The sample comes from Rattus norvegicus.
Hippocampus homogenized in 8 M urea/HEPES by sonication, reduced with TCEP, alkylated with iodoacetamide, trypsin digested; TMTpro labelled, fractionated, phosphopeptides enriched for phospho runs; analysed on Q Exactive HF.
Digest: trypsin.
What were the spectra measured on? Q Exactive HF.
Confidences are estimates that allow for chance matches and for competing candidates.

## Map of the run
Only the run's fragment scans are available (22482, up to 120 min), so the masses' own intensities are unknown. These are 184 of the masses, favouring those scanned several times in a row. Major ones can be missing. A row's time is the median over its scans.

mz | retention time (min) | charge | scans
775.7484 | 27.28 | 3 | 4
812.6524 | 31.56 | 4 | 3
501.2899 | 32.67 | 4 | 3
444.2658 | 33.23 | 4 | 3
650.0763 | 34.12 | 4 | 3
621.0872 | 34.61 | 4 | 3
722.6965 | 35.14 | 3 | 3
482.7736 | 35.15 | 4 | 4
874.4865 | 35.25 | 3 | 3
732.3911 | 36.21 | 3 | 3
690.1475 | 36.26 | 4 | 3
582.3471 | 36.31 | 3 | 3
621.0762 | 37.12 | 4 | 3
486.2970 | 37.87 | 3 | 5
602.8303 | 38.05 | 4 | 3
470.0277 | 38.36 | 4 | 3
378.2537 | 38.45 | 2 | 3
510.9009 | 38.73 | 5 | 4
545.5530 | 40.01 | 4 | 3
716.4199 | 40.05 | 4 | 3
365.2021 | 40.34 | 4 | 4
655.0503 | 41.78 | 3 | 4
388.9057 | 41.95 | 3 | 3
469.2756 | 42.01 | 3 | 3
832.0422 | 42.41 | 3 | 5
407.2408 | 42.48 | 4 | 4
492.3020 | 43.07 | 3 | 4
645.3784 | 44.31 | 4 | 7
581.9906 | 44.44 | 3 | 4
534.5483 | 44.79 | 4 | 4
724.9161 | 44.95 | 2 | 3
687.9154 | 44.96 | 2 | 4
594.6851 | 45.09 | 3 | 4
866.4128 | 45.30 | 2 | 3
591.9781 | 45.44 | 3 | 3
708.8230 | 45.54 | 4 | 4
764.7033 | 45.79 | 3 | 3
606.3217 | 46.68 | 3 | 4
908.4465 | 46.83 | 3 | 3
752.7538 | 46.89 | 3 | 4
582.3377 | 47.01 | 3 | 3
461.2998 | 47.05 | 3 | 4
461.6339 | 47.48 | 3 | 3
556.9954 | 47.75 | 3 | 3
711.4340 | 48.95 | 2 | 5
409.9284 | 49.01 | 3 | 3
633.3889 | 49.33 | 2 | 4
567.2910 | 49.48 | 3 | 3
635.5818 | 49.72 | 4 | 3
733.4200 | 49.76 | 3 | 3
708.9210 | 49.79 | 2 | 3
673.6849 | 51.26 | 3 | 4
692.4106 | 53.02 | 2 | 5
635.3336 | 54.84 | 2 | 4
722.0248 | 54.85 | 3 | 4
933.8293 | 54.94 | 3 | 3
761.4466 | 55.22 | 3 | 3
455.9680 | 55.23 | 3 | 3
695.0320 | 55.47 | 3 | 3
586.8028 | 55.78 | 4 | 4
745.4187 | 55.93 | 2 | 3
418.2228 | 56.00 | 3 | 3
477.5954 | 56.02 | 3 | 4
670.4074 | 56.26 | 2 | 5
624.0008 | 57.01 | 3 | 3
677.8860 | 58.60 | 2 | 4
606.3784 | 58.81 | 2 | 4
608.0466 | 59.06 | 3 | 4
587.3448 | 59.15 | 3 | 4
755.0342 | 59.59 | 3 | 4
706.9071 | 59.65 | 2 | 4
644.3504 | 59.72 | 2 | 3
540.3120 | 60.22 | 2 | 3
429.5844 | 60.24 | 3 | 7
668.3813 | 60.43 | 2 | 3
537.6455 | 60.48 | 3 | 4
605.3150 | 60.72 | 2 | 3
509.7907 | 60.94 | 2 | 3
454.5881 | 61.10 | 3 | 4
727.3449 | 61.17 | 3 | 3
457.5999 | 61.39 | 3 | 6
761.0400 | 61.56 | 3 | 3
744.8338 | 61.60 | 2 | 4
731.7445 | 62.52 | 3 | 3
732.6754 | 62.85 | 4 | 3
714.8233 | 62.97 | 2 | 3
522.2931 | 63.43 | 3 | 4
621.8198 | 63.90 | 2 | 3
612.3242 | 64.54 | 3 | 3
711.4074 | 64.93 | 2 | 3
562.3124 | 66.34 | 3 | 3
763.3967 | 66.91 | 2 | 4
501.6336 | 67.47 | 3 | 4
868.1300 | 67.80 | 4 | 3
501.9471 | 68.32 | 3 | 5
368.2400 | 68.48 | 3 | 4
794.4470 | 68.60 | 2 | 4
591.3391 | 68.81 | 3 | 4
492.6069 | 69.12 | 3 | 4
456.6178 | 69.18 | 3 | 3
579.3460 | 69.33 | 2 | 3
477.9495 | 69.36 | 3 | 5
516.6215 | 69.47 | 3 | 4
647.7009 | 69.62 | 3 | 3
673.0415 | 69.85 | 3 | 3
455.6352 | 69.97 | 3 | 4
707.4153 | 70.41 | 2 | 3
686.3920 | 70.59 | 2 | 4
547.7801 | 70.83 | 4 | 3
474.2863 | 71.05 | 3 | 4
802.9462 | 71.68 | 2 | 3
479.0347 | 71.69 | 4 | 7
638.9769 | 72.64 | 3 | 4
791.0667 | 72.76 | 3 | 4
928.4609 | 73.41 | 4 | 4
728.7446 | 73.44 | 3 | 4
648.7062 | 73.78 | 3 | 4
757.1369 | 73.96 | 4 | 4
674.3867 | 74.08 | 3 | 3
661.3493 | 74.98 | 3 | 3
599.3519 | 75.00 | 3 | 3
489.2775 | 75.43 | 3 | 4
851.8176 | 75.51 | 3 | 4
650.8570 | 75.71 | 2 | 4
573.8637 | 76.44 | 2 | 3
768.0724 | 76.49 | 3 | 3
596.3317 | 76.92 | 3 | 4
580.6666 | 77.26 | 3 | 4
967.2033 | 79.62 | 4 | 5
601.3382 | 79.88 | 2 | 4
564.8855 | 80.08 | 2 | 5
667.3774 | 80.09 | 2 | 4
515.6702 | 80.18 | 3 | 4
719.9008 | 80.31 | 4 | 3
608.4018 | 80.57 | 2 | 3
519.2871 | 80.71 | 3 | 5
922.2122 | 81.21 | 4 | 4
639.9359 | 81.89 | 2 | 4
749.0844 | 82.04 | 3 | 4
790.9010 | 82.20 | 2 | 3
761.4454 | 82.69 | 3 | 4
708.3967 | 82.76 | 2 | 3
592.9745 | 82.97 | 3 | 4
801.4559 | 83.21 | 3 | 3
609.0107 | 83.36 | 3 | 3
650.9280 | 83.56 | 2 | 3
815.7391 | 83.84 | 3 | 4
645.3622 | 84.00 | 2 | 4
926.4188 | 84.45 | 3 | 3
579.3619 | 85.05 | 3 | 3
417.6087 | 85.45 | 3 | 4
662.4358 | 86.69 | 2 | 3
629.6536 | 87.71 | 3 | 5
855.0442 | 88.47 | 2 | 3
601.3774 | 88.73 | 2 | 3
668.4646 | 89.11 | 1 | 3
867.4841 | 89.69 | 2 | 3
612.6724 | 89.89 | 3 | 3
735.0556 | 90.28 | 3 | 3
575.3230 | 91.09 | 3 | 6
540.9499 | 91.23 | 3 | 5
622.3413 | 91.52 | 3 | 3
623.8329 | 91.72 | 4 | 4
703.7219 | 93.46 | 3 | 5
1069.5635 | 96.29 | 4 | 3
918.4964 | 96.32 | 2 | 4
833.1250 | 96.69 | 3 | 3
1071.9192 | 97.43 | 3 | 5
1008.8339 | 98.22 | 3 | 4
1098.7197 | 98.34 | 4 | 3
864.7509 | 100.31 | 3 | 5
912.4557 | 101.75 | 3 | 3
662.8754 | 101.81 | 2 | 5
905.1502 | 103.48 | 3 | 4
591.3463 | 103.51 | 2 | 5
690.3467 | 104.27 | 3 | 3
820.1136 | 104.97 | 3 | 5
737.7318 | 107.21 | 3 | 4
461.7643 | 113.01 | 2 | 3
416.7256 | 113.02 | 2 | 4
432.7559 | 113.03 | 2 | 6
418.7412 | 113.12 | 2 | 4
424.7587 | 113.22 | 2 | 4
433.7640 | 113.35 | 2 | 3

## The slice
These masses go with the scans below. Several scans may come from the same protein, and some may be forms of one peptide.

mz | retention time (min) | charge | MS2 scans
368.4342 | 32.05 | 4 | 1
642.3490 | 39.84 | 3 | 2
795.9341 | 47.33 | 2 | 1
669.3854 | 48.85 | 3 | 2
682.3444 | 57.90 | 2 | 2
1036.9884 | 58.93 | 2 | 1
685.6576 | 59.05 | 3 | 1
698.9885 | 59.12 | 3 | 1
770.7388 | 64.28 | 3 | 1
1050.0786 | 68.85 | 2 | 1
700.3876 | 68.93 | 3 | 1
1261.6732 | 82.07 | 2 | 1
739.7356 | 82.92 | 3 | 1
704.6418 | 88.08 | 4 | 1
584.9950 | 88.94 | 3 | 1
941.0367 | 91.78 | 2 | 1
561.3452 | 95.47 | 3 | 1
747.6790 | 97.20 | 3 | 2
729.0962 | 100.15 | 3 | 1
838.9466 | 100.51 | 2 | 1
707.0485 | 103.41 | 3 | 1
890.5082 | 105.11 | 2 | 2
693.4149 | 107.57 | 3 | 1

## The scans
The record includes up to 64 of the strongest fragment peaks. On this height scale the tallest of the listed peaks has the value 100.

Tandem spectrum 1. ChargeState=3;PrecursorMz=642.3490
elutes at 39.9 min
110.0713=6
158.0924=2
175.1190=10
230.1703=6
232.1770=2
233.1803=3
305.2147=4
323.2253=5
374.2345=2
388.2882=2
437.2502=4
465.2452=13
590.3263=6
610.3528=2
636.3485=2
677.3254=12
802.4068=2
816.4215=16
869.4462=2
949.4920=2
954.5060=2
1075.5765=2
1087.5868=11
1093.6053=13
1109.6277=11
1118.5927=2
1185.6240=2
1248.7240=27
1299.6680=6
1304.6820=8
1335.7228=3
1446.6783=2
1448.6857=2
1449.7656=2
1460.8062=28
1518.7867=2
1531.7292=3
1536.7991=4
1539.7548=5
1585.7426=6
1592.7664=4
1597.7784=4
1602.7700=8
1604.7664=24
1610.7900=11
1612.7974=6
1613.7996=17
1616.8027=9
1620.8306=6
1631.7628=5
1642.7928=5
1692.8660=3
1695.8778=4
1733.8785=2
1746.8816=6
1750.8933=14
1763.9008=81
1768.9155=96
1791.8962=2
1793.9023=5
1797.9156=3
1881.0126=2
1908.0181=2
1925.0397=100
Candidates:
  (+304.21)-C(+57.02)PDK(+304.21)PENSLTR (confidence 99%)
Protein: Type II inositol 1,4,5-trisphosphate 5-phosphatase (Inpp5b, D4A2N2)
Explained peaks:
175.1190	y1
590.3263	y5
816.4215	y7
1248.7240	y8
1460.8062	y10
465.2452	b1
677.3254	b3
1109.6277	b4
1335.7228	b6
1449.7656	b7
1536.7991	b8
158.0924	y1-NH3
1518.7867	b8-H2O
437.2502	a1
636.3485	precursor-H2O+++
1925.0397	precursor
305.2147	whole tag

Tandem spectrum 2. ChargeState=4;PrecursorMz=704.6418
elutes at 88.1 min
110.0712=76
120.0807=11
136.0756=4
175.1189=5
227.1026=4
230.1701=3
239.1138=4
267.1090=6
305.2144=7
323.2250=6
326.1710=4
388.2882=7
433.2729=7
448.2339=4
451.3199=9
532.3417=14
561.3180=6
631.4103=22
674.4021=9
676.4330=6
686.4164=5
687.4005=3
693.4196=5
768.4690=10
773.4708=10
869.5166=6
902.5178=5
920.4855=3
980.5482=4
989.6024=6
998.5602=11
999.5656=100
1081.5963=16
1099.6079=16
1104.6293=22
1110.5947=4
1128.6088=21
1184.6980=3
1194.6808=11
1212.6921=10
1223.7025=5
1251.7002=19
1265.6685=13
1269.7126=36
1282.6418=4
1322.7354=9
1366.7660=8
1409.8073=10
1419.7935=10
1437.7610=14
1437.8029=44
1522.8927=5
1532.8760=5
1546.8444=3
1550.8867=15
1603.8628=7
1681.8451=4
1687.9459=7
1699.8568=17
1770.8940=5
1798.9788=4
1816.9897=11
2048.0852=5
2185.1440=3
Candidates:
  (+304.21)-QVVHTETLGPALHEPEVLLAAMR (confidence 99%)
Protein: Ankyrin repeat domain 13 family, member D (Predicted) (Ankrd13d, A6HYX0)
Explained peaks:
175.1189	y1
448.2339	y4
561.3180	y5
674.4021	y6
773.4708	y7
902.5178	y8
999.5656	y9
1128.6088	y10
1265.6685	y11
1546.8444	y14
1603.8628	y15
2048.0852	y19
2185.1440	y20
433.2729	b1
532.3417	b2
631.4103	b3
768.4690	b4
869.5166	b5
998.5602	b6
1099.6079	b7
1212.6921	b8
1269.7126	b9
1366.7660	b10
1437.8029	b11
1550.8867	b12
1687.9459	b13
1816.9897	b14
1110.5947	y10-H2O
980.5482	b6-H2O
1081.5963	b7-H2O
1194.6808	b8-H2O
1251.7002	b9-H2O
1419.7935	b11-H2O
1532.8760	b12-H2O
1798.9788	b14-H2O
1184.6980	a8
1409.8073	a11
1522.8927	a12
227.1026	int. EP
239.1138	int. HT
267.1090	int. HE
326.1710	int. PEV
110.0712	imm(H)
305.2144	whole tag

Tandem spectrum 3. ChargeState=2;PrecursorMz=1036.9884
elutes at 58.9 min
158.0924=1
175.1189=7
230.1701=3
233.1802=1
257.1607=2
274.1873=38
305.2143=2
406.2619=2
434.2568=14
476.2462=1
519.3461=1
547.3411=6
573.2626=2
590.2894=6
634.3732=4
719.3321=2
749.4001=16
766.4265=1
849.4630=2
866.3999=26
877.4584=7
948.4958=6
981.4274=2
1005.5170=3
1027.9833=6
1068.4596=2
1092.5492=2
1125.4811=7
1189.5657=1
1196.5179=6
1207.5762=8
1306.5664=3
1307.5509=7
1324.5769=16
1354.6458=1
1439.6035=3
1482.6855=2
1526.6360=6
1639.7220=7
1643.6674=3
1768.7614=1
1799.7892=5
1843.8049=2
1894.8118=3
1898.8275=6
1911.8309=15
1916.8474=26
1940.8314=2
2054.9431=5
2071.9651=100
Candidates:
  (+304.21)-ELSDQAGSDFENSDVR (confidence 99%)
Protein: Heat shock 70 kDa protein 12A (Hspa12a, A0A8I6A691)
Explained peaks:
175.1189	y1
274.1873	y2
476.2462	y4
590.2894	y5
719.3321	y6
866.3999	y7
981.4274	y8
1068.4596	y9
1125.4811	y10
1196.5179	y11
1324.5769	y12
1439.6035	y13
1526.6360	y14
1639.7220	y15
434.2568	b1
547.3411	b2
634.3732	b3
749.4001	b4
877.4584	b5
948.4958	b6
1005.5170	b7
1092.5492	b8
1207.5762	b9
1354.6458	b10
1799.7892	b14
158.0924	y1-NH3
257.1607	y2-NH3
573.2626	y5-NH3
1306.5664	y12-H2O
1307.5509	y12-NH3
1189.5657	b9-H2O
406.2619	a1
519.3461	a2
849.4630	a5
1027.9833	precursor-H2O++
305.2143	whole tag

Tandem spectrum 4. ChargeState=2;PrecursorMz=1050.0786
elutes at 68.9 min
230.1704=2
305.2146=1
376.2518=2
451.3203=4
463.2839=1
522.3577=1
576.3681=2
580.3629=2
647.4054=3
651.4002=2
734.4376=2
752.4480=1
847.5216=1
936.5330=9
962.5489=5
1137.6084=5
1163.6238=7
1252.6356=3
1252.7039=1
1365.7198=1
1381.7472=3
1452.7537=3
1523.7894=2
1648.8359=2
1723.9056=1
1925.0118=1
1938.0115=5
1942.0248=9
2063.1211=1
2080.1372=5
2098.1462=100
Candidates:
  (+304.21)-ASLASLDSNPSTAEK(+304.21) (confidence 99%)
Protein: Dedicator of cytokinesis 10 (Dock10, A0ABK0KZN9)
Explained peaks:
451.3203	y1
580.3629	y2
651.4002	y3
752.4480	y4
936.5330	y6
1137.6084	y8
1252.6356	y9
1365.7198	y10
1452.7537	y11
1523.7894	y12
1723.9056	y14
376.2518	b1
463.2839	b2
576.3681	b3
647.4054	b4
734.4376	b5
847.5216	b6
962.5489	b7
1163.6238	b9
1648.8359	b14
305.2146	whole tag

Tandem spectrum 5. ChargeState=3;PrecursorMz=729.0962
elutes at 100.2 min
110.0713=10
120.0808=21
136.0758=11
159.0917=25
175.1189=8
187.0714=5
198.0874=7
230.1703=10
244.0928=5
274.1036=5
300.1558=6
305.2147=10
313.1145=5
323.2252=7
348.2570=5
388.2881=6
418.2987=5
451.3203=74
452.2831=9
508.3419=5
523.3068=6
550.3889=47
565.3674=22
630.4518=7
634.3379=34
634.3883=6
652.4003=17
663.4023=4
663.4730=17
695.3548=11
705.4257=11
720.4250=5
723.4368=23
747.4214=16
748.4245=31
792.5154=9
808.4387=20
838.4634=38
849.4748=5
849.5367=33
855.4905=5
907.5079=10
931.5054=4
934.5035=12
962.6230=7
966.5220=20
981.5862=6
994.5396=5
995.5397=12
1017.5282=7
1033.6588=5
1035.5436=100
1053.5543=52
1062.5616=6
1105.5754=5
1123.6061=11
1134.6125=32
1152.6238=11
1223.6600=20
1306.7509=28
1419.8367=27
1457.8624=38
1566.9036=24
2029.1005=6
Candidates:
  (+304.21)-FISADQSVALGELVK(+304.21) (confidence 99%)
Protein: Heat shock 70 kDa protein 12A (Hspa12a, A0A8I6A691)
Explained peaks:
451.3203	y1
550.3889	y2
663.4730	y3
792.5154	y4
849.5367	y5
962.6230	y6
1033.6588	y7
452.2831	b1
565.3674	b2
652.4003	b3
723.4368	b4
838.4634	b5
966.5220	b6
1053.5543	b7
1152.6238	b8
1223.6600	b9
634.3883	b3-H2O
705.4257	b4-H2O
1035.5436	b7-H2O
1134.6125	b8-H2O
187.0714	int. AD
244.0928	int. DQ
274.1036	int. SAD
300.1558	int. LGE
120.0808	imm(F)
305.2147	whole tag

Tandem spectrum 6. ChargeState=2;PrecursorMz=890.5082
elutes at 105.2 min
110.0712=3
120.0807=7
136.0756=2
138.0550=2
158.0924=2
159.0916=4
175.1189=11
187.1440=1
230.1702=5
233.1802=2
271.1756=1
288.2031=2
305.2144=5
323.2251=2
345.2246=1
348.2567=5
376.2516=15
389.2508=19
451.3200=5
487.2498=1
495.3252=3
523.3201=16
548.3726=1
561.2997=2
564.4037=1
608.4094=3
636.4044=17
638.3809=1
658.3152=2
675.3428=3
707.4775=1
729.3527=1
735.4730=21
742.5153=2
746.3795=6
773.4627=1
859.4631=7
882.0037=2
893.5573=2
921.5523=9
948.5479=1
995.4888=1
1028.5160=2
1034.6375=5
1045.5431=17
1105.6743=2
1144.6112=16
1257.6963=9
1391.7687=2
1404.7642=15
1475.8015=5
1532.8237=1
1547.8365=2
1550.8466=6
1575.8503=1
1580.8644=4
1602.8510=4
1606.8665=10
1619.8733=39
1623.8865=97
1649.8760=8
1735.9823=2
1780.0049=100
Candidates:
  (+304.21)-AFIVWLANGDTLR (confidence 99%)
Protein: Transducin beta-like protein 2 (Tbl2, A6J0E6)
Explained peaks:
175.1189	y1
288.2031	y2
389.2508	y3
561.2997	y5
675.3428	y6
746.3795	y7
859.4631	y8
1045.5431	y9
1144.6112	y10
1257.6963	y11
1404.7642	y12
376.2516	b1
523.3201	b2
636.4044	b3
735.4730	b4
921.5523	b5
1034.6375	b6
1105.6743	b7
1391.7687	b10
158.0924	y1-NH3
271.1756	y2-NH3
487.2498	y4-NH3
658.3152	y6-NH3
729.3527	y7-NH3
1028.5160	y9-NH3
348.2567	a1
495.3252	a2
608.4094	a3
707.4775	a4
893.5573	a5
1780.0049	precursor
120.0807	imm(F)
159.0916	imm(W)
305.2144	whole tag

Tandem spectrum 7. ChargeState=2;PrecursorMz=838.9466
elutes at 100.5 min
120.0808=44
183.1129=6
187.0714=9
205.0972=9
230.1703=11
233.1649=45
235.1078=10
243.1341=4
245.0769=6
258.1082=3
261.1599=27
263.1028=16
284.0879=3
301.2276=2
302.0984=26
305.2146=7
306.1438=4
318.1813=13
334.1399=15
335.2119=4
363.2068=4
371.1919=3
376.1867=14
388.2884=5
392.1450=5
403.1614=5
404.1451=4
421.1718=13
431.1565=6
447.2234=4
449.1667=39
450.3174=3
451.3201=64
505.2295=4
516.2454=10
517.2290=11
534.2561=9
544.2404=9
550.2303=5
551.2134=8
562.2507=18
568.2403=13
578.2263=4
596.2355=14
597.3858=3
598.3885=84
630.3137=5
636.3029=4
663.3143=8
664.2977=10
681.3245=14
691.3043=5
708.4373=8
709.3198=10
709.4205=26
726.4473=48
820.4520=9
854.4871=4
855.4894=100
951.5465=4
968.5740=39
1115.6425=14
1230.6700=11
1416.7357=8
Candidates:
  IFGEDFIEQFK(+304.21) (confidence 99%)
Protein: Heat shock 70 kDa protein 12A (Hspa12a, A0A8I6A691)
Explained peaks:
451.3201	y1
598.3885	y2
726.4473	y3
855.4894	y4
968.5740	y5
1115.6425	y6
1230.6700	y7
1416.7357	y9
261.1599	b2
318.1813	b3
447.2234	b4
562.2507	b5
709.3198	b6
708.4373	y3-H2O
709.4205	y3-NH3
951.5465	y5-NH3
544.2404	b5-H2O
691.3043	b6-H2O
233.1649	a2
534.2561	a5
681.3245	a6
187.0714	int. GE
205.0972	int. FG
235.1078	int. DF-CO
243.1341	int. IE
245.0769	int. ED
258.1082	int. EQ
263.1028	int. DF
284.0879	int. GED-H2O
302.0984	int. GED
334.1399	int. FGE
371.1919	int. IEQ
376.1867	int. DFI
392.1450	int. EDF
449.1667	int. FGED
505.2295	int. EDFI
120.0808	imm(F)
305.2146	whole tag

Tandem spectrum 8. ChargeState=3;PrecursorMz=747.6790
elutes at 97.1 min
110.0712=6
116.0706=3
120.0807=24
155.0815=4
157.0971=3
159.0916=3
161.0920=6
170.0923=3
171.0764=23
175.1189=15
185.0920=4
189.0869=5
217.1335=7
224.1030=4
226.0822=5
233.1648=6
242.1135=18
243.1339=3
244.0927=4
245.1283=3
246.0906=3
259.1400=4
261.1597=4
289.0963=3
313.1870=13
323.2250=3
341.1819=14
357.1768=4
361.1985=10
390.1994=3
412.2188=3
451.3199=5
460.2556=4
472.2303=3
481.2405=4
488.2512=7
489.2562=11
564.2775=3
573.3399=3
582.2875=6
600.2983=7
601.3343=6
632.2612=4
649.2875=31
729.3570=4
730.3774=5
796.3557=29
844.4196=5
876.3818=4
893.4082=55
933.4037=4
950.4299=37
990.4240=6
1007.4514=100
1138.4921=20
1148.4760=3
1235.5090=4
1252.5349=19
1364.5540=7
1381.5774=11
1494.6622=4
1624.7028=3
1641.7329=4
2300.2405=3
Candidates:
  TSAPSGVFLENMGGPFC(+57.02)QWR (confidence 99%)
Protein: Contactin-associated protein 1 (Cntnap1, P97846)
Explained peaks:
175.1189	y1
361.1985	y2
489.2562	y3
649.2875	y4
796.3557	y5
893.4082	y6
950.4299	y7
1007.4514	y8
1138.4921	y9
1252.5349	y10
1381.5774	y11
1494.6622	y12
1641.7329	y13
189.0869	b2
357.1768	b4
600.2983	b7
472.2303	y3-NH3
632.2612	y4-NH3
876.3818	y6-NH3
933.4037	y7-NH3
990.4240	y8-NH3
1235.5090	y10-NH3
1364.5540	y11-NH3
1624.7028	y13-NH3
171.0764	b2-H2O
242.1135	b3-H2O
582.2875	b7-H2O
729.3570	b8-H2O
161.0920	a2
155.0815	int. GP
157.0971	int. GV
185.0920	int. PS
217.1335	int. PF-CO
226.0822	int. EN-H2O
233.1648	int. FL-CO
243.1339	int. LE
244.0927	int. EN
245.1283	int. PF
246.0906	int. NM
261.1597	int. FL
289.0963	int. C(+57.02)Q
341.1819	int. PSGV
390.1994	int. FLE
488.2512	int. PSGVF
601.3343	int. PSGVFL
120.0807	imm(F)
159.0916	imm(W)

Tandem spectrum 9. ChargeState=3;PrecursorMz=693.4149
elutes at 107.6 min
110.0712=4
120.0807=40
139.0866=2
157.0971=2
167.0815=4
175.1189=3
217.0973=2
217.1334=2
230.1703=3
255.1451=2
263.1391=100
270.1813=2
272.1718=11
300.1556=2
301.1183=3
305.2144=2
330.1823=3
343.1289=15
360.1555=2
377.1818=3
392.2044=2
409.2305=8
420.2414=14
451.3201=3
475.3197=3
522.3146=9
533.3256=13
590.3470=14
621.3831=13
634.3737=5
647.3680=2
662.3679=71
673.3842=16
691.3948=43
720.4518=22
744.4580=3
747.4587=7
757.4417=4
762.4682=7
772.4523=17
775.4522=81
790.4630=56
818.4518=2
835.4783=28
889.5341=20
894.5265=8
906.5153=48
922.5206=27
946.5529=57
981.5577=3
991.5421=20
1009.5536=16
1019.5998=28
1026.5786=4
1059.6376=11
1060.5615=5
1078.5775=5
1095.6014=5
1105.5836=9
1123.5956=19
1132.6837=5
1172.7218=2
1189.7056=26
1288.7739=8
Candidates:
  (+304.21)-GLDTVVGLLADVVLHPR (confidence 99%)
Protein: Mitochondrial-processing peptidase subunit alpha (Pmpca, P20069)
Explained peaks:
175.1189	y1
272.1718	y2
409.2305	y3
522.3146	y4
621.3831	y5
720.4518	y6
835.4783	y7
906.5153	y8
1019.5998	y9
1132.6837	y10
1189.7056	y11
1288.7739	y12
475.3197	b2
590.3470	b3
691.3948	b4
790.4630	b5
889.5341	b6
946.5529	b7
1059.6376	b8
1172.7218	b9
255.1451	y2-NH3
392.2044	y3-NH3
818.4518	y7-NH3
673.3842	b4-H2O
772.4523	b5-H2O
762.4682	a5
157.0971	int. VG
270.1813	int. VGL
300.1556	int. LAD
110.0712	imm(H)
305.2144	whole tag

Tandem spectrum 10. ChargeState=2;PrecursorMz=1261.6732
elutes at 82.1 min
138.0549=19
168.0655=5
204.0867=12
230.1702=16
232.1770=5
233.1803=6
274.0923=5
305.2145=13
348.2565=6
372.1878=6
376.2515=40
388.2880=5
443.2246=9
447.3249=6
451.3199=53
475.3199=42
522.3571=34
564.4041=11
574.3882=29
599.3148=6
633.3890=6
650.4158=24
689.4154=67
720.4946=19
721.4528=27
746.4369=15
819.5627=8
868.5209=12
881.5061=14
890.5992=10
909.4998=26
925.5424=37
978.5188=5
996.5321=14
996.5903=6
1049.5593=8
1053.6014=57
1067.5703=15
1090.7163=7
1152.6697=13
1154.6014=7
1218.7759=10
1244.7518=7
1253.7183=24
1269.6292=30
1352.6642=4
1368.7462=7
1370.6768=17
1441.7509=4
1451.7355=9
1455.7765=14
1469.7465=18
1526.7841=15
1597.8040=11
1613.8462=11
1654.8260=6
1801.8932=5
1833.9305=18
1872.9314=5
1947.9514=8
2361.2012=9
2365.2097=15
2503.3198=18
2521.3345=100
Candidates:
  (+304.21)-AVVN(+0.98)GYSASDTVGAGFAQAK(+304.21) (confidence 99%)
Protein: Heat shock 70 kDa protein 12A (Hspa12a, A0A8I6A691)
Explained peaks:
451.3199	y1
522.3571	y2
650.4158	y3
721.4528	y4
868.5209	y5
925.5424	y6
1053.6014	y8
1152.6697	y9
1253.7183	y10
1368.7462	y11
1455.7765	y12
1613.8462	y14
1833.9305	y16
376.2515	b1
475.3199	b2
574.3882	b3
689.4154	b4
746.4369	b5
909.4998	b6
996.5321	b7
1067.5703	b8
1154.6014	b9
1269.6292	b10
1370.6768	b11
1469.7465	b12
1597.8040	b14
1654.8260	b15
1801.8932	b16
1872.9314	b17
633.3890	y3-NH3
978.5188	b7-H2O
1049.5593	b8-H2O
1352.6642	b11-H2O
1451.7355	b12-H2O
348.2565	a1
447.3249	a2
881.5061	a6
1441.7509	a12
305.2145	whole tag

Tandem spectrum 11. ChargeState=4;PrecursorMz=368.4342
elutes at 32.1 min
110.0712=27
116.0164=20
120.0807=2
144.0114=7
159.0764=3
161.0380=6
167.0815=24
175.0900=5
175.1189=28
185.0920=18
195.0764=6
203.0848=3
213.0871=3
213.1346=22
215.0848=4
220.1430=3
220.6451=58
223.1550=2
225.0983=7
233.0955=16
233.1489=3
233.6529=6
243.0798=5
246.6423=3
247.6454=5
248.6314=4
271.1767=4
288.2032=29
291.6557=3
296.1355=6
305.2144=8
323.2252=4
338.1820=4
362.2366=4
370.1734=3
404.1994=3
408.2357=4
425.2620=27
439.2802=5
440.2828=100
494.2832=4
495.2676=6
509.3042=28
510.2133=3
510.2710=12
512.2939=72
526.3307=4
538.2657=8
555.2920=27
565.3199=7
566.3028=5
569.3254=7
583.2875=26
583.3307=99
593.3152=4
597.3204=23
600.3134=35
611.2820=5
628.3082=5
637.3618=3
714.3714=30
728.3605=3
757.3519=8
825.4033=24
Candidates:
  (+304.21)-C(+57.02)YEMASHLR (confidence 99%)
Protein: Profilin-1 (Pfn1, P62963)
Explained peaks:
175.1189	y1
288.2032	y2
425.2620	y3
213.1346	y3++
512.2939	y4
583.3307	y5
714.3714	y6
628.3082	b2
757.3519	b3
271.1767	y2-NH3
408.2357	y3-NH3
494.2832	y4-H2O
495.2676	y4-NH3
247.6454	y4-H2O++
565.3199	y5-H2O
566.3028	y5-NH3
825.4033	y7-H2O
600.3134	a2
159.0764	int. AS
175.0900	int. MA-CO
203.0848	int. MA
225.0983	int. SH
296.1355	int. ASH
338.1820	int. SHL
110.0712	imm(H)
305.2144	whole tag

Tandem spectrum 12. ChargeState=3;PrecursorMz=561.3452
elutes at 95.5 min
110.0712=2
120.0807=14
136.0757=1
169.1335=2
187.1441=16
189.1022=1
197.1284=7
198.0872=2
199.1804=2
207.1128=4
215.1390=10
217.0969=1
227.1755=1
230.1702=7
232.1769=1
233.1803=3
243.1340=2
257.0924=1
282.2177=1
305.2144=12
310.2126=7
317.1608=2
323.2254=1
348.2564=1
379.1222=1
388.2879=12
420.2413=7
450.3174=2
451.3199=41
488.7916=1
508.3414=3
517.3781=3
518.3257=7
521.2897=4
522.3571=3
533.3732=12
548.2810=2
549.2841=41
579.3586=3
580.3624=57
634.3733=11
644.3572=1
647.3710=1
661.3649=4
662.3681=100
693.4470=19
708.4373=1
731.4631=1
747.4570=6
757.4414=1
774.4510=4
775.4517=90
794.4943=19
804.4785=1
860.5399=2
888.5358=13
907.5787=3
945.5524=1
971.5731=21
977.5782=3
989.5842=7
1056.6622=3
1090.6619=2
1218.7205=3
Candidates:
  (+304.21)-DEILLTLEK(+304.21) (confidence 99%)
Protein: Mitochondrial-processing peptidase subunit alpha (Pmpca, P20069)
Explained peaks:
451.3199	y1
580.3624	y2
693.4470	y3
794.4943	y4
907.5787	y5
420.2413	b1
549.2841	b2
662.3681	b3
775.4517	b4
888.5358	b5
989.5842	b6
644.3572	b3-H2O
757.4414	b4-H2O
971.5731	b6-H2O
521.2897	a2
634.3733	a3
747.4570	a4
860.5399	a5
187.1441	int. LT-CO
197.1284	int. LT-H2O
199.1804	int. IL-CO
215.1390	int. LT
227.1755	int. IL
243.1340	int. EI
305.2144	whole tag

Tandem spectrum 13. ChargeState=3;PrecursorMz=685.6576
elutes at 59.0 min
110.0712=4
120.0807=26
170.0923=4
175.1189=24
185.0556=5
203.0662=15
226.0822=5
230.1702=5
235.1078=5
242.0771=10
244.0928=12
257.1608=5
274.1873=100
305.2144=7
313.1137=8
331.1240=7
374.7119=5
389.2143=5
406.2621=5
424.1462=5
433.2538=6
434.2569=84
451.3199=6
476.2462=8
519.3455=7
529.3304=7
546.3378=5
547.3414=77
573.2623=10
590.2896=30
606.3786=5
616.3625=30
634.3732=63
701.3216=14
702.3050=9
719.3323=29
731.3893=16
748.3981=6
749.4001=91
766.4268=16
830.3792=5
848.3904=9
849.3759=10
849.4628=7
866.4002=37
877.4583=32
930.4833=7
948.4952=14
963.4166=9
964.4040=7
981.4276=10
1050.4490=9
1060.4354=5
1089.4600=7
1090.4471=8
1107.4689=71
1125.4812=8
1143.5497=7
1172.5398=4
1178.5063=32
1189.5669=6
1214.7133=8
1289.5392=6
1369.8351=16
Compared with scan 3, this peptide measures about 18.01 Da lighter. Shared peaks include that scan's b6, y1, y2, y4, y5, y6, y7 and y8. Shifted by that mass: scan 3's b9 to 1189.5669, y9 to 1050.4490, y10 to 1107.4689, y11 to 1178.5063.
Candidates:
  (+304.21)-ELSDQAGS(-18.01)DFENSDVR (confidence 85%)
Protein: Heat shock 70 kDa protein 12A (Hspa12a, A0A8I6A691)
Explained peaks:
175.1189	y1
274.1873	y2
389.2143	y3
476.2462	y4
590.2896	y5
719.3323	y6
866.4002	y7
981.4276	y8
1050.4490	y9
1107.4689	y10
1178.5063	y11
434.2569	b1
547.3414	b2
634.3732	b3
749.4001	b4
877.4583	b5
948.4952	b6
1189.5669	b9
257.1608	y2-NH3
573.2623	y5-NH3
701.3216	y6-H2O
702.3050	y6-NH3
848.3904	y7-H2O
849.3759	y7-NH3
963.4166	y8-H2O
964.4040	y8-NH3
1089.4600	y10-H2O
1090.4471	y10-NH3
1289.5392	y12-NH3
529.3304	b2-H2O
616.3625	b3-H2O
731.3893	b4-H2O
930.4833	b6-H2O
1172.5398	b9-NH3
406.2621	a1
519.3455	a2
606.3786	a3
849.4628	a5
185.0556	int. S(-18.01)D
203.0662	int. SD
242.0771	int. GS(-18.01)D
244.0928	int. DQ
313.1137	int. AGS(-18.01)D
331.1240	int. SDQ
120.0807	imm(F)
305.2144	whole tag

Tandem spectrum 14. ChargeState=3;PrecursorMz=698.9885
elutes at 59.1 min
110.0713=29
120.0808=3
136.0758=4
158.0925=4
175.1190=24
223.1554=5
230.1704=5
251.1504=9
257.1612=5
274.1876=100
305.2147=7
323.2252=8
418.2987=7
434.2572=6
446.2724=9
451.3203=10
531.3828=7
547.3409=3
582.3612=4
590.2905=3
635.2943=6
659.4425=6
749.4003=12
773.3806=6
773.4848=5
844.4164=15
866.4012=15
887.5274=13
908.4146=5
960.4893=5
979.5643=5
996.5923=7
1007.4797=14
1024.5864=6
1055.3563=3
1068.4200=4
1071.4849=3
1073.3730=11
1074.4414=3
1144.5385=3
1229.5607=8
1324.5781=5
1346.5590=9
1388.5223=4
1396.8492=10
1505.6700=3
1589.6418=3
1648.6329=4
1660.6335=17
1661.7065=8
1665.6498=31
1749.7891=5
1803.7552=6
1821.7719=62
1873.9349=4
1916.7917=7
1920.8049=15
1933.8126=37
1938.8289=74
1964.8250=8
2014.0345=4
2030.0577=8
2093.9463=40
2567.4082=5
Candidates:
  (+304.21)-ELSDQAGSDFENSDVR plus a sodium ion in place of a proton (+21.982 Da), site not determined (confidence 40%)
Protein: Heat shock 70 kDa protein 12A (Hspa12a, A0A8I6A691), if the peptide is right
Explained peaks:
175.1190	y1
274.1876	y2
590.2905	y5
866.4012	y7
1346.5590	y12
1661.7065	y15
434.2572	b1
547.3409	b2
749.4003	b4
1229.5607	b9
1505.6700	b11
1821.7719	b14
158.0925	y1-NH3
257.1612	y2-NH3
1803.7552	b14-H2O
120.0808	imm(F)
305.2147	whole tag

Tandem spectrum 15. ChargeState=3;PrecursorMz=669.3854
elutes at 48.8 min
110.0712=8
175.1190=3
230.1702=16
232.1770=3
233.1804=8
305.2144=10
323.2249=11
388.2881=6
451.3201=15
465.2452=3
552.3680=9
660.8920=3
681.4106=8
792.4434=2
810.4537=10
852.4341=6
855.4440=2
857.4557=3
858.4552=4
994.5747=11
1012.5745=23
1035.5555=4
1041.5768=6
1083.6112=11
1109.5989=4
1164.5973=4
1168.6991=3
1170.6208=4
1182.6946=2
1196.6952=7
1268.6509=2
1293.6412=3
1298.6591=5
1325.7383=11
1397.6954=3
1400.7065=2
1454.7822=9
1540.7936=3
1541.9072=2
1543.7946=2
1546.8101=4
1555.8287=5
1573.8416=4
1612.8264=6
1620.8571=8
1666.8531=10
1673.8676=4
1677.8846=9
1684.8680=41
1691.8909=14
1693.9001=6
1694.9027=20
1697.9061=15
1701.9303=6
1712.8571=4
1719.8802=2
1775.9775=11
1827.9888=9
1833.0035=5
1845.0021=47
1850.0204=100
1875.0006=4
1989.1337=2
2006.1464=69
Candidates:
  (+304.21)-C(+57.02)K(+304.21)DALEETK(+304.21) (confidence 99%)
Protein: Dedicator of cytokinesis 10 (Dock10, A0ABK0KZN9)
Explained peaks:
451.3201	y1
552.3680	y2
681.4106	y3
810.4537	y4
994.5747	y6
1109.5989	y7
1541.9072	y8
465.2452	b1
1012.5745	b3
1083.6112	b4
1196.6952	b5
1325.7383	b6
1454.7822	b7
1555.8287	b8
792.4434	y4-H2O
1168.6991	a5
2006.1464	precursor
305.2144	whole tag

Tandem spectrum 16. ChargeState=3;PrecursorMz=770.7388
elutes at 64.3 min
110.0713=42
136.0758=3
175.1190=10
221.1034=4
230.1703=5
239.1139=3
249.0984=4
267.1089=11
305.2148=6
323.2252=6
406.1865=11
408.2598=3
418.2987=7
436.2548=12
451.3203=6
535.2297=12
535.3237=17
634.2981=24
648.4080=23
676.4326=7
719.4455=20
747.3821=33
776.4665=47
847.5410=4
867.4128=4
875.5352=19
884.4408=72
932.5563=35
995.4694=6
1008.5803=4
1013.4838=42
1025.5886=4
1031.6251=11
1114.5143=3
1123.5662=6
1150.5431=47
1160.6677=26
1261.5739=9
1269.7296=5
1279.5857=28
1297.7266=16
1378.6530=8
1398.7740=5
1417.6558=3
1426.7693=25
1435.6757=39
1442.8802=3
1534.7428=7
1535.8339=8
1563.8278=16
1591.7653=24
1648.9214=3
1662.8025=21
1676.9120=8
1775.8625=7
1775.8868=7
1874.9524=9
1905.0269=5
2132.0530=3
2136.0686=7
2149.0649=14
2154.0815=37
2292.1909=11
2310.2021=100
Candidates:
  (+304.21)-MVLAGVGVEHEHLVEC(+57.02)AR (confidence 99%)
Protein: Mitochondrial-processing peptidase subunit alpha (Pmpca, P20069)
Explained peaks:
175.1190	y1
406.1865	y3
535.2297	y4
634.2981	y5
747.3821	y6
884.4408	y7
1013.4838	y8
1150.5431	y9
1279.5857	y10
1378.6530	y11
1435.6757	y12
1534.7428	y13
1591.7653	y14
1662.8025	y15
1775.8868	y16
1874.9524	y17
436.2548	b1
535.3237	b2
648.4080	b3
719.4455	b4
776.4665	b5
875.5352	b6
932.5563	b7
1031.6251	b8
1160.6677	b9
1297.7266	b10
1426.7693	b11
1563.8278	b12
1676.9120	b13
1905.0269	b15
867.4128	y7-NH3
995.4694	y8-H2O
1261.5739	y10-H2O
1417.6558	y12-H2O
408.2598	a1
847.5410	a6
1269.7296	a10
1398.7740	a11
1535.8339	a12
1648.9214	a13
2310.2021	precursor
239.1139	int. EH-CO
249.0984	int. EH-H2O
267.1089	int. EH
110.0713	imm(H)
305.2148	whole tag

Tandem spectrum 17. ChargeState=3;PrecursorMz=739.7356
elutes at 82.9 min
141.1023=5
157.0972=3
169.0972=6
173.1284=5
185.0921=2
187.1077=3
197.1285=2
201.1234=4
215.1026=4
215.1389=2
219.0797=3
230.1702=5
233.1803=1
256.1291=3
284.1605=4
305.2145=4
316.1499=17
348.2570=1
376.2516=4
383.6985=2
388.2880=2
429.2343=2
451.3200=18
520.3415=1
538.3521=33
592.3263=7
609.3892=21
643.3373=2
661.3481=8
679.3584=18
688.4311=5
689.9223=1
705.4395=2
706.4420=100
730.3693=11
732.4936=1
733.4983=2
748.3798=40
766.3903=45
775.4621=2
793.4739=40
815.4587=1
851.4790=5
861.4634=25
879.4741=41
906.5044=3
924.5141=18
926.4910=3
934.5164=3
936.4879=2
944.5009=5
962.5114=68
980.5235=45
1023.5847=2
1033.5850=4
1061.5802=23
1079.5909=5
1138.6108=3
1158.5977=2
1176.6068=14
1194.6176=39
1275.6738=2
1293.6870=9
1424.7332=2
Candidates:
  (+304.21)-ADTSSLTVDVMSPASK(+304.21) (confidence 99%)
Protein: Golgi reassembly-stacking protein 2 (Gorasp2, Q9R064)
Explained peaks:
451.3200	y1
538.3521	y2
609.3892	y3
706.4420	y4
793.4739	y5
924.5141	y6
1023.5847	y7
1138.6108	y8
376.2516	b1
592.3263	b3
679.3584	b4
766.3903	b5
879.4741	b6
980.5235	b7
1079.5909	b8
1194.6176	b9
1293.6870	b10
1424.7332	b11
520.3415	y2-H2O
688.4311	y4-H2O
775.4621	y5-H2O
906.5044	y6-H2O
661.3481	b4-H2O
748.3798	b5-H2O
861.4634	b6-H2O
962.5114	b7-H2O
1061.5802	b8-H2O
1176.6068	b9-H2O
1275.6738	b10-H2O
348.2570	a1
851.4790	a6
141.1023	int. PA-CO
157.0972	int. SP-CO
169.0972	int. PA
173.1284	int. SL-CO
185.0921	int. SP
187.1077	int. VD-CO
197.1285	int. LT-H2O
201.1234	int. SL
215.1026	int. VD
215.1389	int. LT
219.0797	int. MS
256.1291	int. SPA
316.1499	int. TVD
429.2343	int. LTVD
305.2145	whole tag

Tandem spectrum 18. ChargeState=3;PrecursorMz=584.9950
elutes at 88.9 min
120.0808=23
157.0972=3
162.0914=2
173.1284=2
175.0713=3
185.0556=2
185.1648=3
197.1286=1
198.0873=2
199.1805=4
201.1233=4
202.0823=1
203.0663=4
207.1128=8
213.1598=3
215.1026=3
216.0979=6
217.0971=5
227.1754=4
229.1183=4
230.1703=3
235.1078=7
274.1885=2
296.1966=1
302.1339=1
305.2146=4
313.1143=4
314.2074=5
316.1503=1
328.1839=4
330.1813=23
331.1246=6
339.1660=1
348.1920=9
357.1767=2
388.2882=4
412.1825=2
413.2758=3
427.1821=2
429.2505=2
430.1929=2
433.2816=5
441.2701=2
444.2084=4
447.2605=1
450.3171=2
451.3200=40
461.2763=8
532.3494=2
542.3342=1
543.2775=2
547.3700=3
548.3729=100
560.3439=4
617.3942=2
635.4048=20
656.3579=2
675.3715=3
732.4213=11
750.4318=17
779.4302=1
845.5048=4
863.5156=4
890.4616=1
Candidates:
  FSLLVDSQLDSPK(+304.21) (confidence 99%)
Protein: Contactin-associated protein 1 (Cntnap1, P97846)
Explained peaks:
451.3200	y1
548.3729	y2
635.4048	y3
750.4318	y4
863.5156	y5
235.1078	b2
348.1920	b3
461.2763	b4
560.3439	b5
675.3715	b6
890.4616	b8
617.3942	y3-H2O
732.4213	y4-H2O
845.5048	y5-H2O
217.0971	b2-H2O
330.1813	b3-H2O
542.3342	b5-H2O
207.1128	a2
433.2816	a4
532.3494	a5
173.1284	int. SL-CO
175.0713	int. DS-CO
185.0556	int. DS-H2O
185.1648	int. LV-CO
198.0873	int. SQ-H2O
199.1805	int. LL-CO
201.1233	int. SL
203.0663	int. DS
213.1598	int. LV
215.1026	int. VD
216.0979	int. SQ
227.1754	int. LL
229.1183	int. LD
296.1966	int. SLL-H2O
302.1339	int. VDS
313.1143	int. DSQ-H2O
314.2074	int. SLL
316.1503	int. LDS
328.1839	int. LVD
331.1246	int. DSQ
357.1767	int. QLD
413.2758	int. SLLV
430.1929	int. VDSQ
441.2701	int. LLVD
444.2084	int. DSQL
120.0808	imm(F)
305.2146	whole tag

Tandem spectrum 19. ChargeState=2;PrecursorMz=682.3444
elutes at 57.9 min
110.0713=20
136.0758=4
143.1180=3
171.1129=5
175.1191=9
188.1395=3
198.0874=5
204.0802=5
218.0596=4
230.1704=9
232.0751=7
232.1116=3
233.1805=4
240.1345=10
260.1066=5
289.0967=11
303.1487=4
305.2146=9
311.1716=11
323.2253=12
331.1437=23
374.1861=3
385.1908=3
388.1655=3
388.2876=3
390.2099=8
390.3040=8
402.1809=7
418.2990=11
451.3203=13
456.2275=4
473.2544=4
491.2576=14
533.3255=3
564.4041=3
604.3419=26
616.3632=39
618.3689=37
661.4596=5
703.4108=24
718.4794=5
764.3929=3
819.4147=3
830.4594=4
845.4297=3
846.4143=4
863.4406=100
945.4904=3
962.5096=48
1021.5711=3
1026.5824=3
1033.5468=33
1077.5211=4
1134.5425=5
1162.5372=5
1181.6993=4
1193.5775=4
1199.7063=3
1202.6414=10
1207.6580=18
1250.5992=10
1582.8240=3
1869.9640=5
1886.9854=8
Candidates:
  LGC(+57.02)AVC(+57.02)VLTGASR (confidence 99%)
Protein: Sepiapterin reductase (Spr, P18297)
Explained peaks:
175.1191	y1
390.2099	y4
491.2576	y5
604.3419	y6
703.4108	y7
863.4406	y8
962.5096	y9
1033.5468	y10
1193.5775	y11
1250.5992	y12
171.1129	b2
331.1437	b3
402.1809	b4
845.4297	y8-H2O
846.4143	y8-NH3
945.4904	y9-NH3
143.1180	a2
303.1487	a3
374.1861	a4
204.0802	int. C(+57.02)A-CO
218.0596	int. GC(+57.02)
232.0751	int. C(+57.02)A
232.1116	int. VC(+57.02)-CO
260.1066	int. VC(+57.02)
289.0967	int. GC(+57.02)A
388.1655	int. GC(+57.02)AV

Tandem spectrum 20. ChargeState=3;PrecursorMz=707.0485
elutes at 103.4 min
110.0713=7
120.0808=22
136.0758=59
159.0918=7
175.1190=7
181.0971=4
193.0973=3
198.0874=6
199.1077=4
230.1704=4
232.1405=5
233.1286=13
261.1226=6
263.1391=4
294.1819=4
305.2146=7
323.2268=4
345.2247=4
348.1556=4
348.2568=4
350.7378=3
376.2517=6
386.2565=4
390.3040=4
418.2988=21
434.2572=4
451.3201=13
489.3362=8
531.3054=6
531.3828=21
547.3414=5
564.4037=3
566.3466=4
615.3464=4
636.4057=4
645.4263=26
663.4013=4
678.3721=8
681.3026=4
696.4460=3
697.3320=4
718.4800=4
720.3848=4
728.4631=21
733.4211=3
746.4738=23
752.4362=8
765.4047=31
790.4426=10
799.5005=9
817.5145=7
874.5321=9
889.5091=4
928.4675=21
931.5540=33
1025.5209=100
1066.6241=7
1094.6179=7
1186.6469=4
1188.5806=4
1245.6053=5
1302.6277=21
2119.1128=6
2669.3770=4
Candidates:
  (+304.21)-LLNTAGGYPYSFWIGR (confidence 99%)
Protein: Contactin-associated protein 1 (Cntnap1, P97846)
Explained peaks:
175.1190	y1
232.1405	y2
345.2247	y3
531.3054	y4
678.3721	y5
765.4047	y6
928.4675	y7
1025.5209	y8
1188.5806	y9
1245.6053	y10
1302.6277	y11
418.2988	b1
531.3828	b2
645.4263	b3
746.4738	b4
817.5145	b5
874.5321	b6
931.5540	b7
1094.6179	b8
728.4631	b4-H2O
799.5005	b5-H2O
390.3040	a1
718.4800	a4
1066.6241	a8
233.1286	int. YP-CO
261.1226	int. YP
348.1556	int. PYS
681.3026	int. PYSFW
120.0808	imm(F)
136.0758	imm(Y)
159.0918	imm(W)
305.2146	whole tag

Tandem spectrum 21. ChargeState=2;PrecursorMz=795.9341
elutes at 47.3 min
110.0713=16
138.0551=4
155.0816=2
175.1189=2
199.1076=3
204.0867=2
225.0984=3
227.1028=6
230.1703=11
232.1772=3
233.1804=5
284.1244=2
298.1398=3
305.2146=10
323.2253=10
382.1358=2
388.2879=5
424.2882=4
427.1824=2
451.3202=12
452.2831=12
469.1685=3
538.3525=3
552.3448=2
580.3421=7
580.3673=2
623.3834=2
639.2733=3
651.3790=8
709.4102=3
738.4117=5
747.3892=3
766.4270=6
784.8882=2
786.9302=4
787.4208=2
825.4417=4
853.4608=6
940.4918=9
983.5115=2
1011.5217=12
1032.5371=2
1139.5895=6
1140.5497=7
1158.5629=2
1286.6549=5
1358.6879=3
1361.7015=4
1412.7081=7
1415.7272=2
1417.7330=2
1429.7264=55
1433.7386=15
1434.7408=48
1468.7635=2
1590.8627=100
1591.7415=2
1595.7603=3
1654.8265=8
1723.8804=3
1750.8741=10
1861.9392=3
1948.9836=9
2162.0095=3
Candidates:
  (+304.21)-FQASSGEEK(+304.21) (confidence 99%)
Protein: Pleckstrin homology domain containing O2 (Plekho2, D3Z9K4)
Explained peaks:
451.3202	y1
580.3673	y2
709.4102	y3
766.4270	y4
853.4608	y5
940.4918	y6
1139.5895	y8
452.2831	b1
580.3421	b2
651.3790	b3
738.4117	b4
825.4417	b5
1140.5497	b8
424.2882	a1
552.3448	a2
623.3834	a3
786.9302	precursor-H2O++
787.4208	precursor-NH3++
1590.8627	precursor
305.2146	whole tag

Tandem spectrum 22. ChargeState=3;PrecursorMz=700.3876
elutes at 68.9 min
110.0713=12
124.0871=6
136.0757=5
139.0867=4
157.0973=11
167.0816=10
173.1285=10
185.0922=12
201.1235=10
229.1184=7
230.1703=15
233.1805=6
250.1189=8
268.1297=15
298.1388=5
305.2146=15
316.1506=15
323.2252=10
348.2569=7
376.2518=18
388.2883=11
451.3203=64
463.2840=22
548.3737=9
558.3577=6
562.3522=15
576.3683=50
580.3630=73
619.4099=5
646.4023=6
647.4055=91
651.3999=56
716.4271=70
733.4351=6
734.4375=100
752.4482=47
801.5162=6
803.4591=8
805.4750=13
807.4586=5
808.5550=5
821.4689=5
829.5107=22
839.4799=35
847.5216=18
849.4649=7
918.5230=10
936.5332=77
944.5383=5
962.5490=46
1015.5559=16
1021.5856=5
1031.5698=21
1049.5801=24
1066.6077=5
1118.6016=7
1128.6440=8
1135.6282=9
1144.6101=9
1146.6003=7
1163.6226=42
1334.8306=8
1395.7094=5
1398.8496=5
Same neutral mass as scan 4, at another charge and at about the same time. Recurring here: that scan's b6, b7, b9, y1, y2, y3, y4 and y6.
Candidates:
  (+304.21)-ASLASLDSNPSTAEK(+304.21) (confidence 99%)
Protein: Dedicator of cytokinesis 10 (Dock10, A0ABK0KZN9)
Explained peaks:
451.3203	y1
580.3630	y2
651.3999	y3
752.4482	y4
839.4799	y5
936.5332	y6
376.2518	b1
463.2840	b2
576.3683	b3
647.4055	b4
734.4375	b5
847.5216	b6
962.5490	b7
1049.5801	b8
1163.6226	b9
562.3522	y2-H2O
821.4689	y5-H2O
918.5230	y6-H2O
558.3577	b3-H2O
716.4271	b5-H2O
829.5107	b6-H2O
944.5383	b7-H2O
1031.5698	b8-H2O
1146.6003	b9-NH3
348.2569	a1
548.3737	a3
619.4099	a4
1021.5856	a8
1135.6282	a9
157.0973	int. PS-CO
167.0816	int. PS-H2O
173.1285	int. SL-CO
185.0922	int. PS
201.1235	int. SL
229.1184	int. LD
298.1388	int. SLD-H2O
316.1506	int. SLD
305.2146	whole tag

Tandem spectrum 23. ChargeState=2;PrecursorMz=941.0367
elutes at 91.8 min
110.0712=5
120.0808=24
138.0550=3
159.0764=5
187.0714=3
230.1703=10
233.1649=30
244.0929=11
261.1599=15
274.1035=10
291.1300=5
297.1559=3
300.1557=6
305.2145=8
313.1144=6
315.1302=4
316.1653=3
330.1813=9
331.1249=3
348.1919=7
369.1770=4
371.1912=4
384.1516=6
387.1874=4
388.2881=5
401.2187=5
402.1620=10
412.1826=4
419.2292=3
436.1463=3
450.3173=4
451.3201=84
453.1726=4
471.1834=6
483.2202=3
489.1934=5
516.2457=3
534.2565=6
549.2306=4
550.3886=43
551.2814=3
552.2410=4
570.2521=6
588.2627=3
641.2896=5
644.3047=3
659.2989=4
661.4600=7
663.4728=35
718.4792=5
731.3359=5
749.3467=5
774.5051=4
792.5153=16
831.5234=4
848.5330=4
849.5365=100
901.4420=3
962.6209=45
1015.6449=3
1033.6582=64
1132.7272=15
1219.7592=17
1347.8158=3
Relative to scan 5, the neutral mass is about 304.21 Da lighter. Recurring here: that scan's y1, y2, y3, y4, y5, y6 and y7. Moved by the same mass: that scan's b2 to 261.1599, b3 to 348.1919, b4 to 419.2292, b5 to 534.2565, b7 to 749.3467.
Candidates:
  FISADQSVALGELVK(+304.21) (confidence 99%)
Protein: Heat shock 70 kDa protein 12A (Hspa12a, A0A8I6A691)
Explained peaks:
451.3201	y1
550.3886	y2
663.4728	y3
792.5153	y4
849.5365	y5
962.6209	y6
1033.6582	y7
1132.7272	y8
1219.7592	y9
1347.8158	y10
261.1599	b2
348.1919	b3
419.2292	b4
534.2565	b5
749.3467	b7
774.5051	y4-H2O
831.5234	y5-H2O
1015.6449	y7-H2O
330.1813	b3-H2O
401.2187	b4-H2O
516.2457	b5-H2O
644.3047	b6-H2O
731.3359	b7-H2O
901.4420	b9-H2O
233.1649	a2
159.0764	int. SA
187.0714	int. AD
244.0929	int. DQ
274.1035	int. SAD
300.1557	int. LGE
313.1144	int. DQS-H2O
315.1302	int. ADQ
331.1249	int. DQS
371.1912	int. ALGE
387.1874	int. ISAD
402.1620	int. SADQ
120.0808	imm(F)
305.2145	whole tag

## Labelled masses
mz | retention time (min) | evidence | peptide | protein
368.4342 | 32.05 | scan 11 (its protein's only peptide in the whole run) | (+304.21)-C(+57.02)YEMASHLR | Pfn1 (rests on one peptide)
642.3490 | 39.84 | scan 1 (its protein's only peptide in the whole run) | (+304.21)-C(+57.02)PDK(+304.21)PENSLTR | Inpp5b (rests on one peptide)
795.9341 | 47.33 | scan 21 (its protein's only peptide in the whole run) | (+304.21)-FQASSGEEK(+304.21) | Plekho2 (rests on one peptide)
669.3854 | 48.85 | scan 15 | (+304.21)-C(+57.02)K(+304.21)DALEETK(+304.21) | Dock10
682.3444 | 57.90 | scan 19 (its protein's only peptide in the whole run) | LGC(+57.02)AVC(+57.02)VLTGASR | Spr (rests on one peptide)
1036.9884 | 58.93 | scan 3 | (+304.21)-ELSDQAGSDFENSDVR | Hspa12a
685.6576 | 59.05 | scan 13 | (+304.21)-ELSDQAGS(-18.01)DFENSDVR | Hspa12a
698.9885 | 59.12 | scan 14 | (+304.21)-ELSDQAGSDFENSDVR with a sodium ion in place of a proton (+21.982 Da); the site is not settled (only a guess) | Hspa12a, if the peptide is right
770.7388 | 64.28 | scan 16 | (+304.21)-MVLAGVGVEHEHLVEC(+57.02)AR | Pmpca
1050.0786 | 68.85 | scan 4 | (+304.21)-ASLASLDSNPSTAEK(+304.21) | Dock10
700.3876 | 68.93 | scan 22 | (+304.21)-ASLASLDSNPSTAEK(+304.21) | Dock10
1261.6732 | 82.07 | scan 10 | (+304.21)-AVVN(+0.98)GYSASDTVGAGFAQAK(+304.21) | Hspa12a
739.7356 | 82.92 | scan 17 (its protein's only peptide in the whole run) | (+304.21)-ADTSSLTVDVMSPASK(+304.21) | Gorasp2 (rests on one peptide)
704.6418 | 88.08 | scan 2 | (+304.21)-QVVHTETLGPALHEPEVLLAAMR | Ankrd13d
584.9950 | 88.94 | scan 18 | FSLLVDSQLDSPK(+304.21) | Cntnap1
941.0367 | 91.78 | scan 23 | FISADQSVALGELVK(+304.21) | Hspa12a
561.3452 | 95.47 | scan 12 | (+304.21)-DEILLTLEK(+304.21) | Pmpca
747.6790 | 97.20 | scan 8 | TSAPSGVFLENMGGPFC(+57.02)QWR | Cntnap1
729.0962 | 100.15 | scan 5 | (+304.21)-FISADQSVALGELVK(+304.21) | Hspa12a
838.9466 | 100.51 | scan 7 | IFGEDFIEQFK(+304.21) | Hspa12a
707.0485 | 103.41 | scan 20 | (+304.21)-LLNTAGGYPYSFWIGR | Cntnap1
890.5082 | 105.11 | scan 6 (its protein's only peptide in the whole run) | (+304.21)-AFIVWLANGDTLR | Tbl2 (rests on one peptide)
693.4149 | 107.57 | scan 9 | (+304.21)-GLDTVVGLLADVVLHPR | Pmpca

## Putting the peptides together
- Scans 3, 5, 7, 10, 13 and 23: 4 peptides of Heat shock 70 kDa protein 12A (Hspa12a, A0A8I6A691). These scans cover residues 199-214, 277-296, 378-388 and 587-601 of its 691 residues. Scan 14 may belong here too.
- Scans 4, 15 and 22: 2 peptides of Dedicator of cytokinesis 10 (Dock10, A0ABK0KZN9). These scans cover residues 1055-1063 and 1301-1315 of its 2209 residues.
- Scans 8, 18 and 20: 3 peptides of Contactin-associated protein 1 (Cntnap1, P97846). These scans cover residues 683-698, 816-835 and 1170-1182 of its 1381 residues.
- Scans 9, 12 and 16: 3 peptides of Mitochondrial-processing peptidase subunit alpha (Pmpca, P20069). These scans cover residues 126-134, 158-174 and 250-267 of its 524 residues.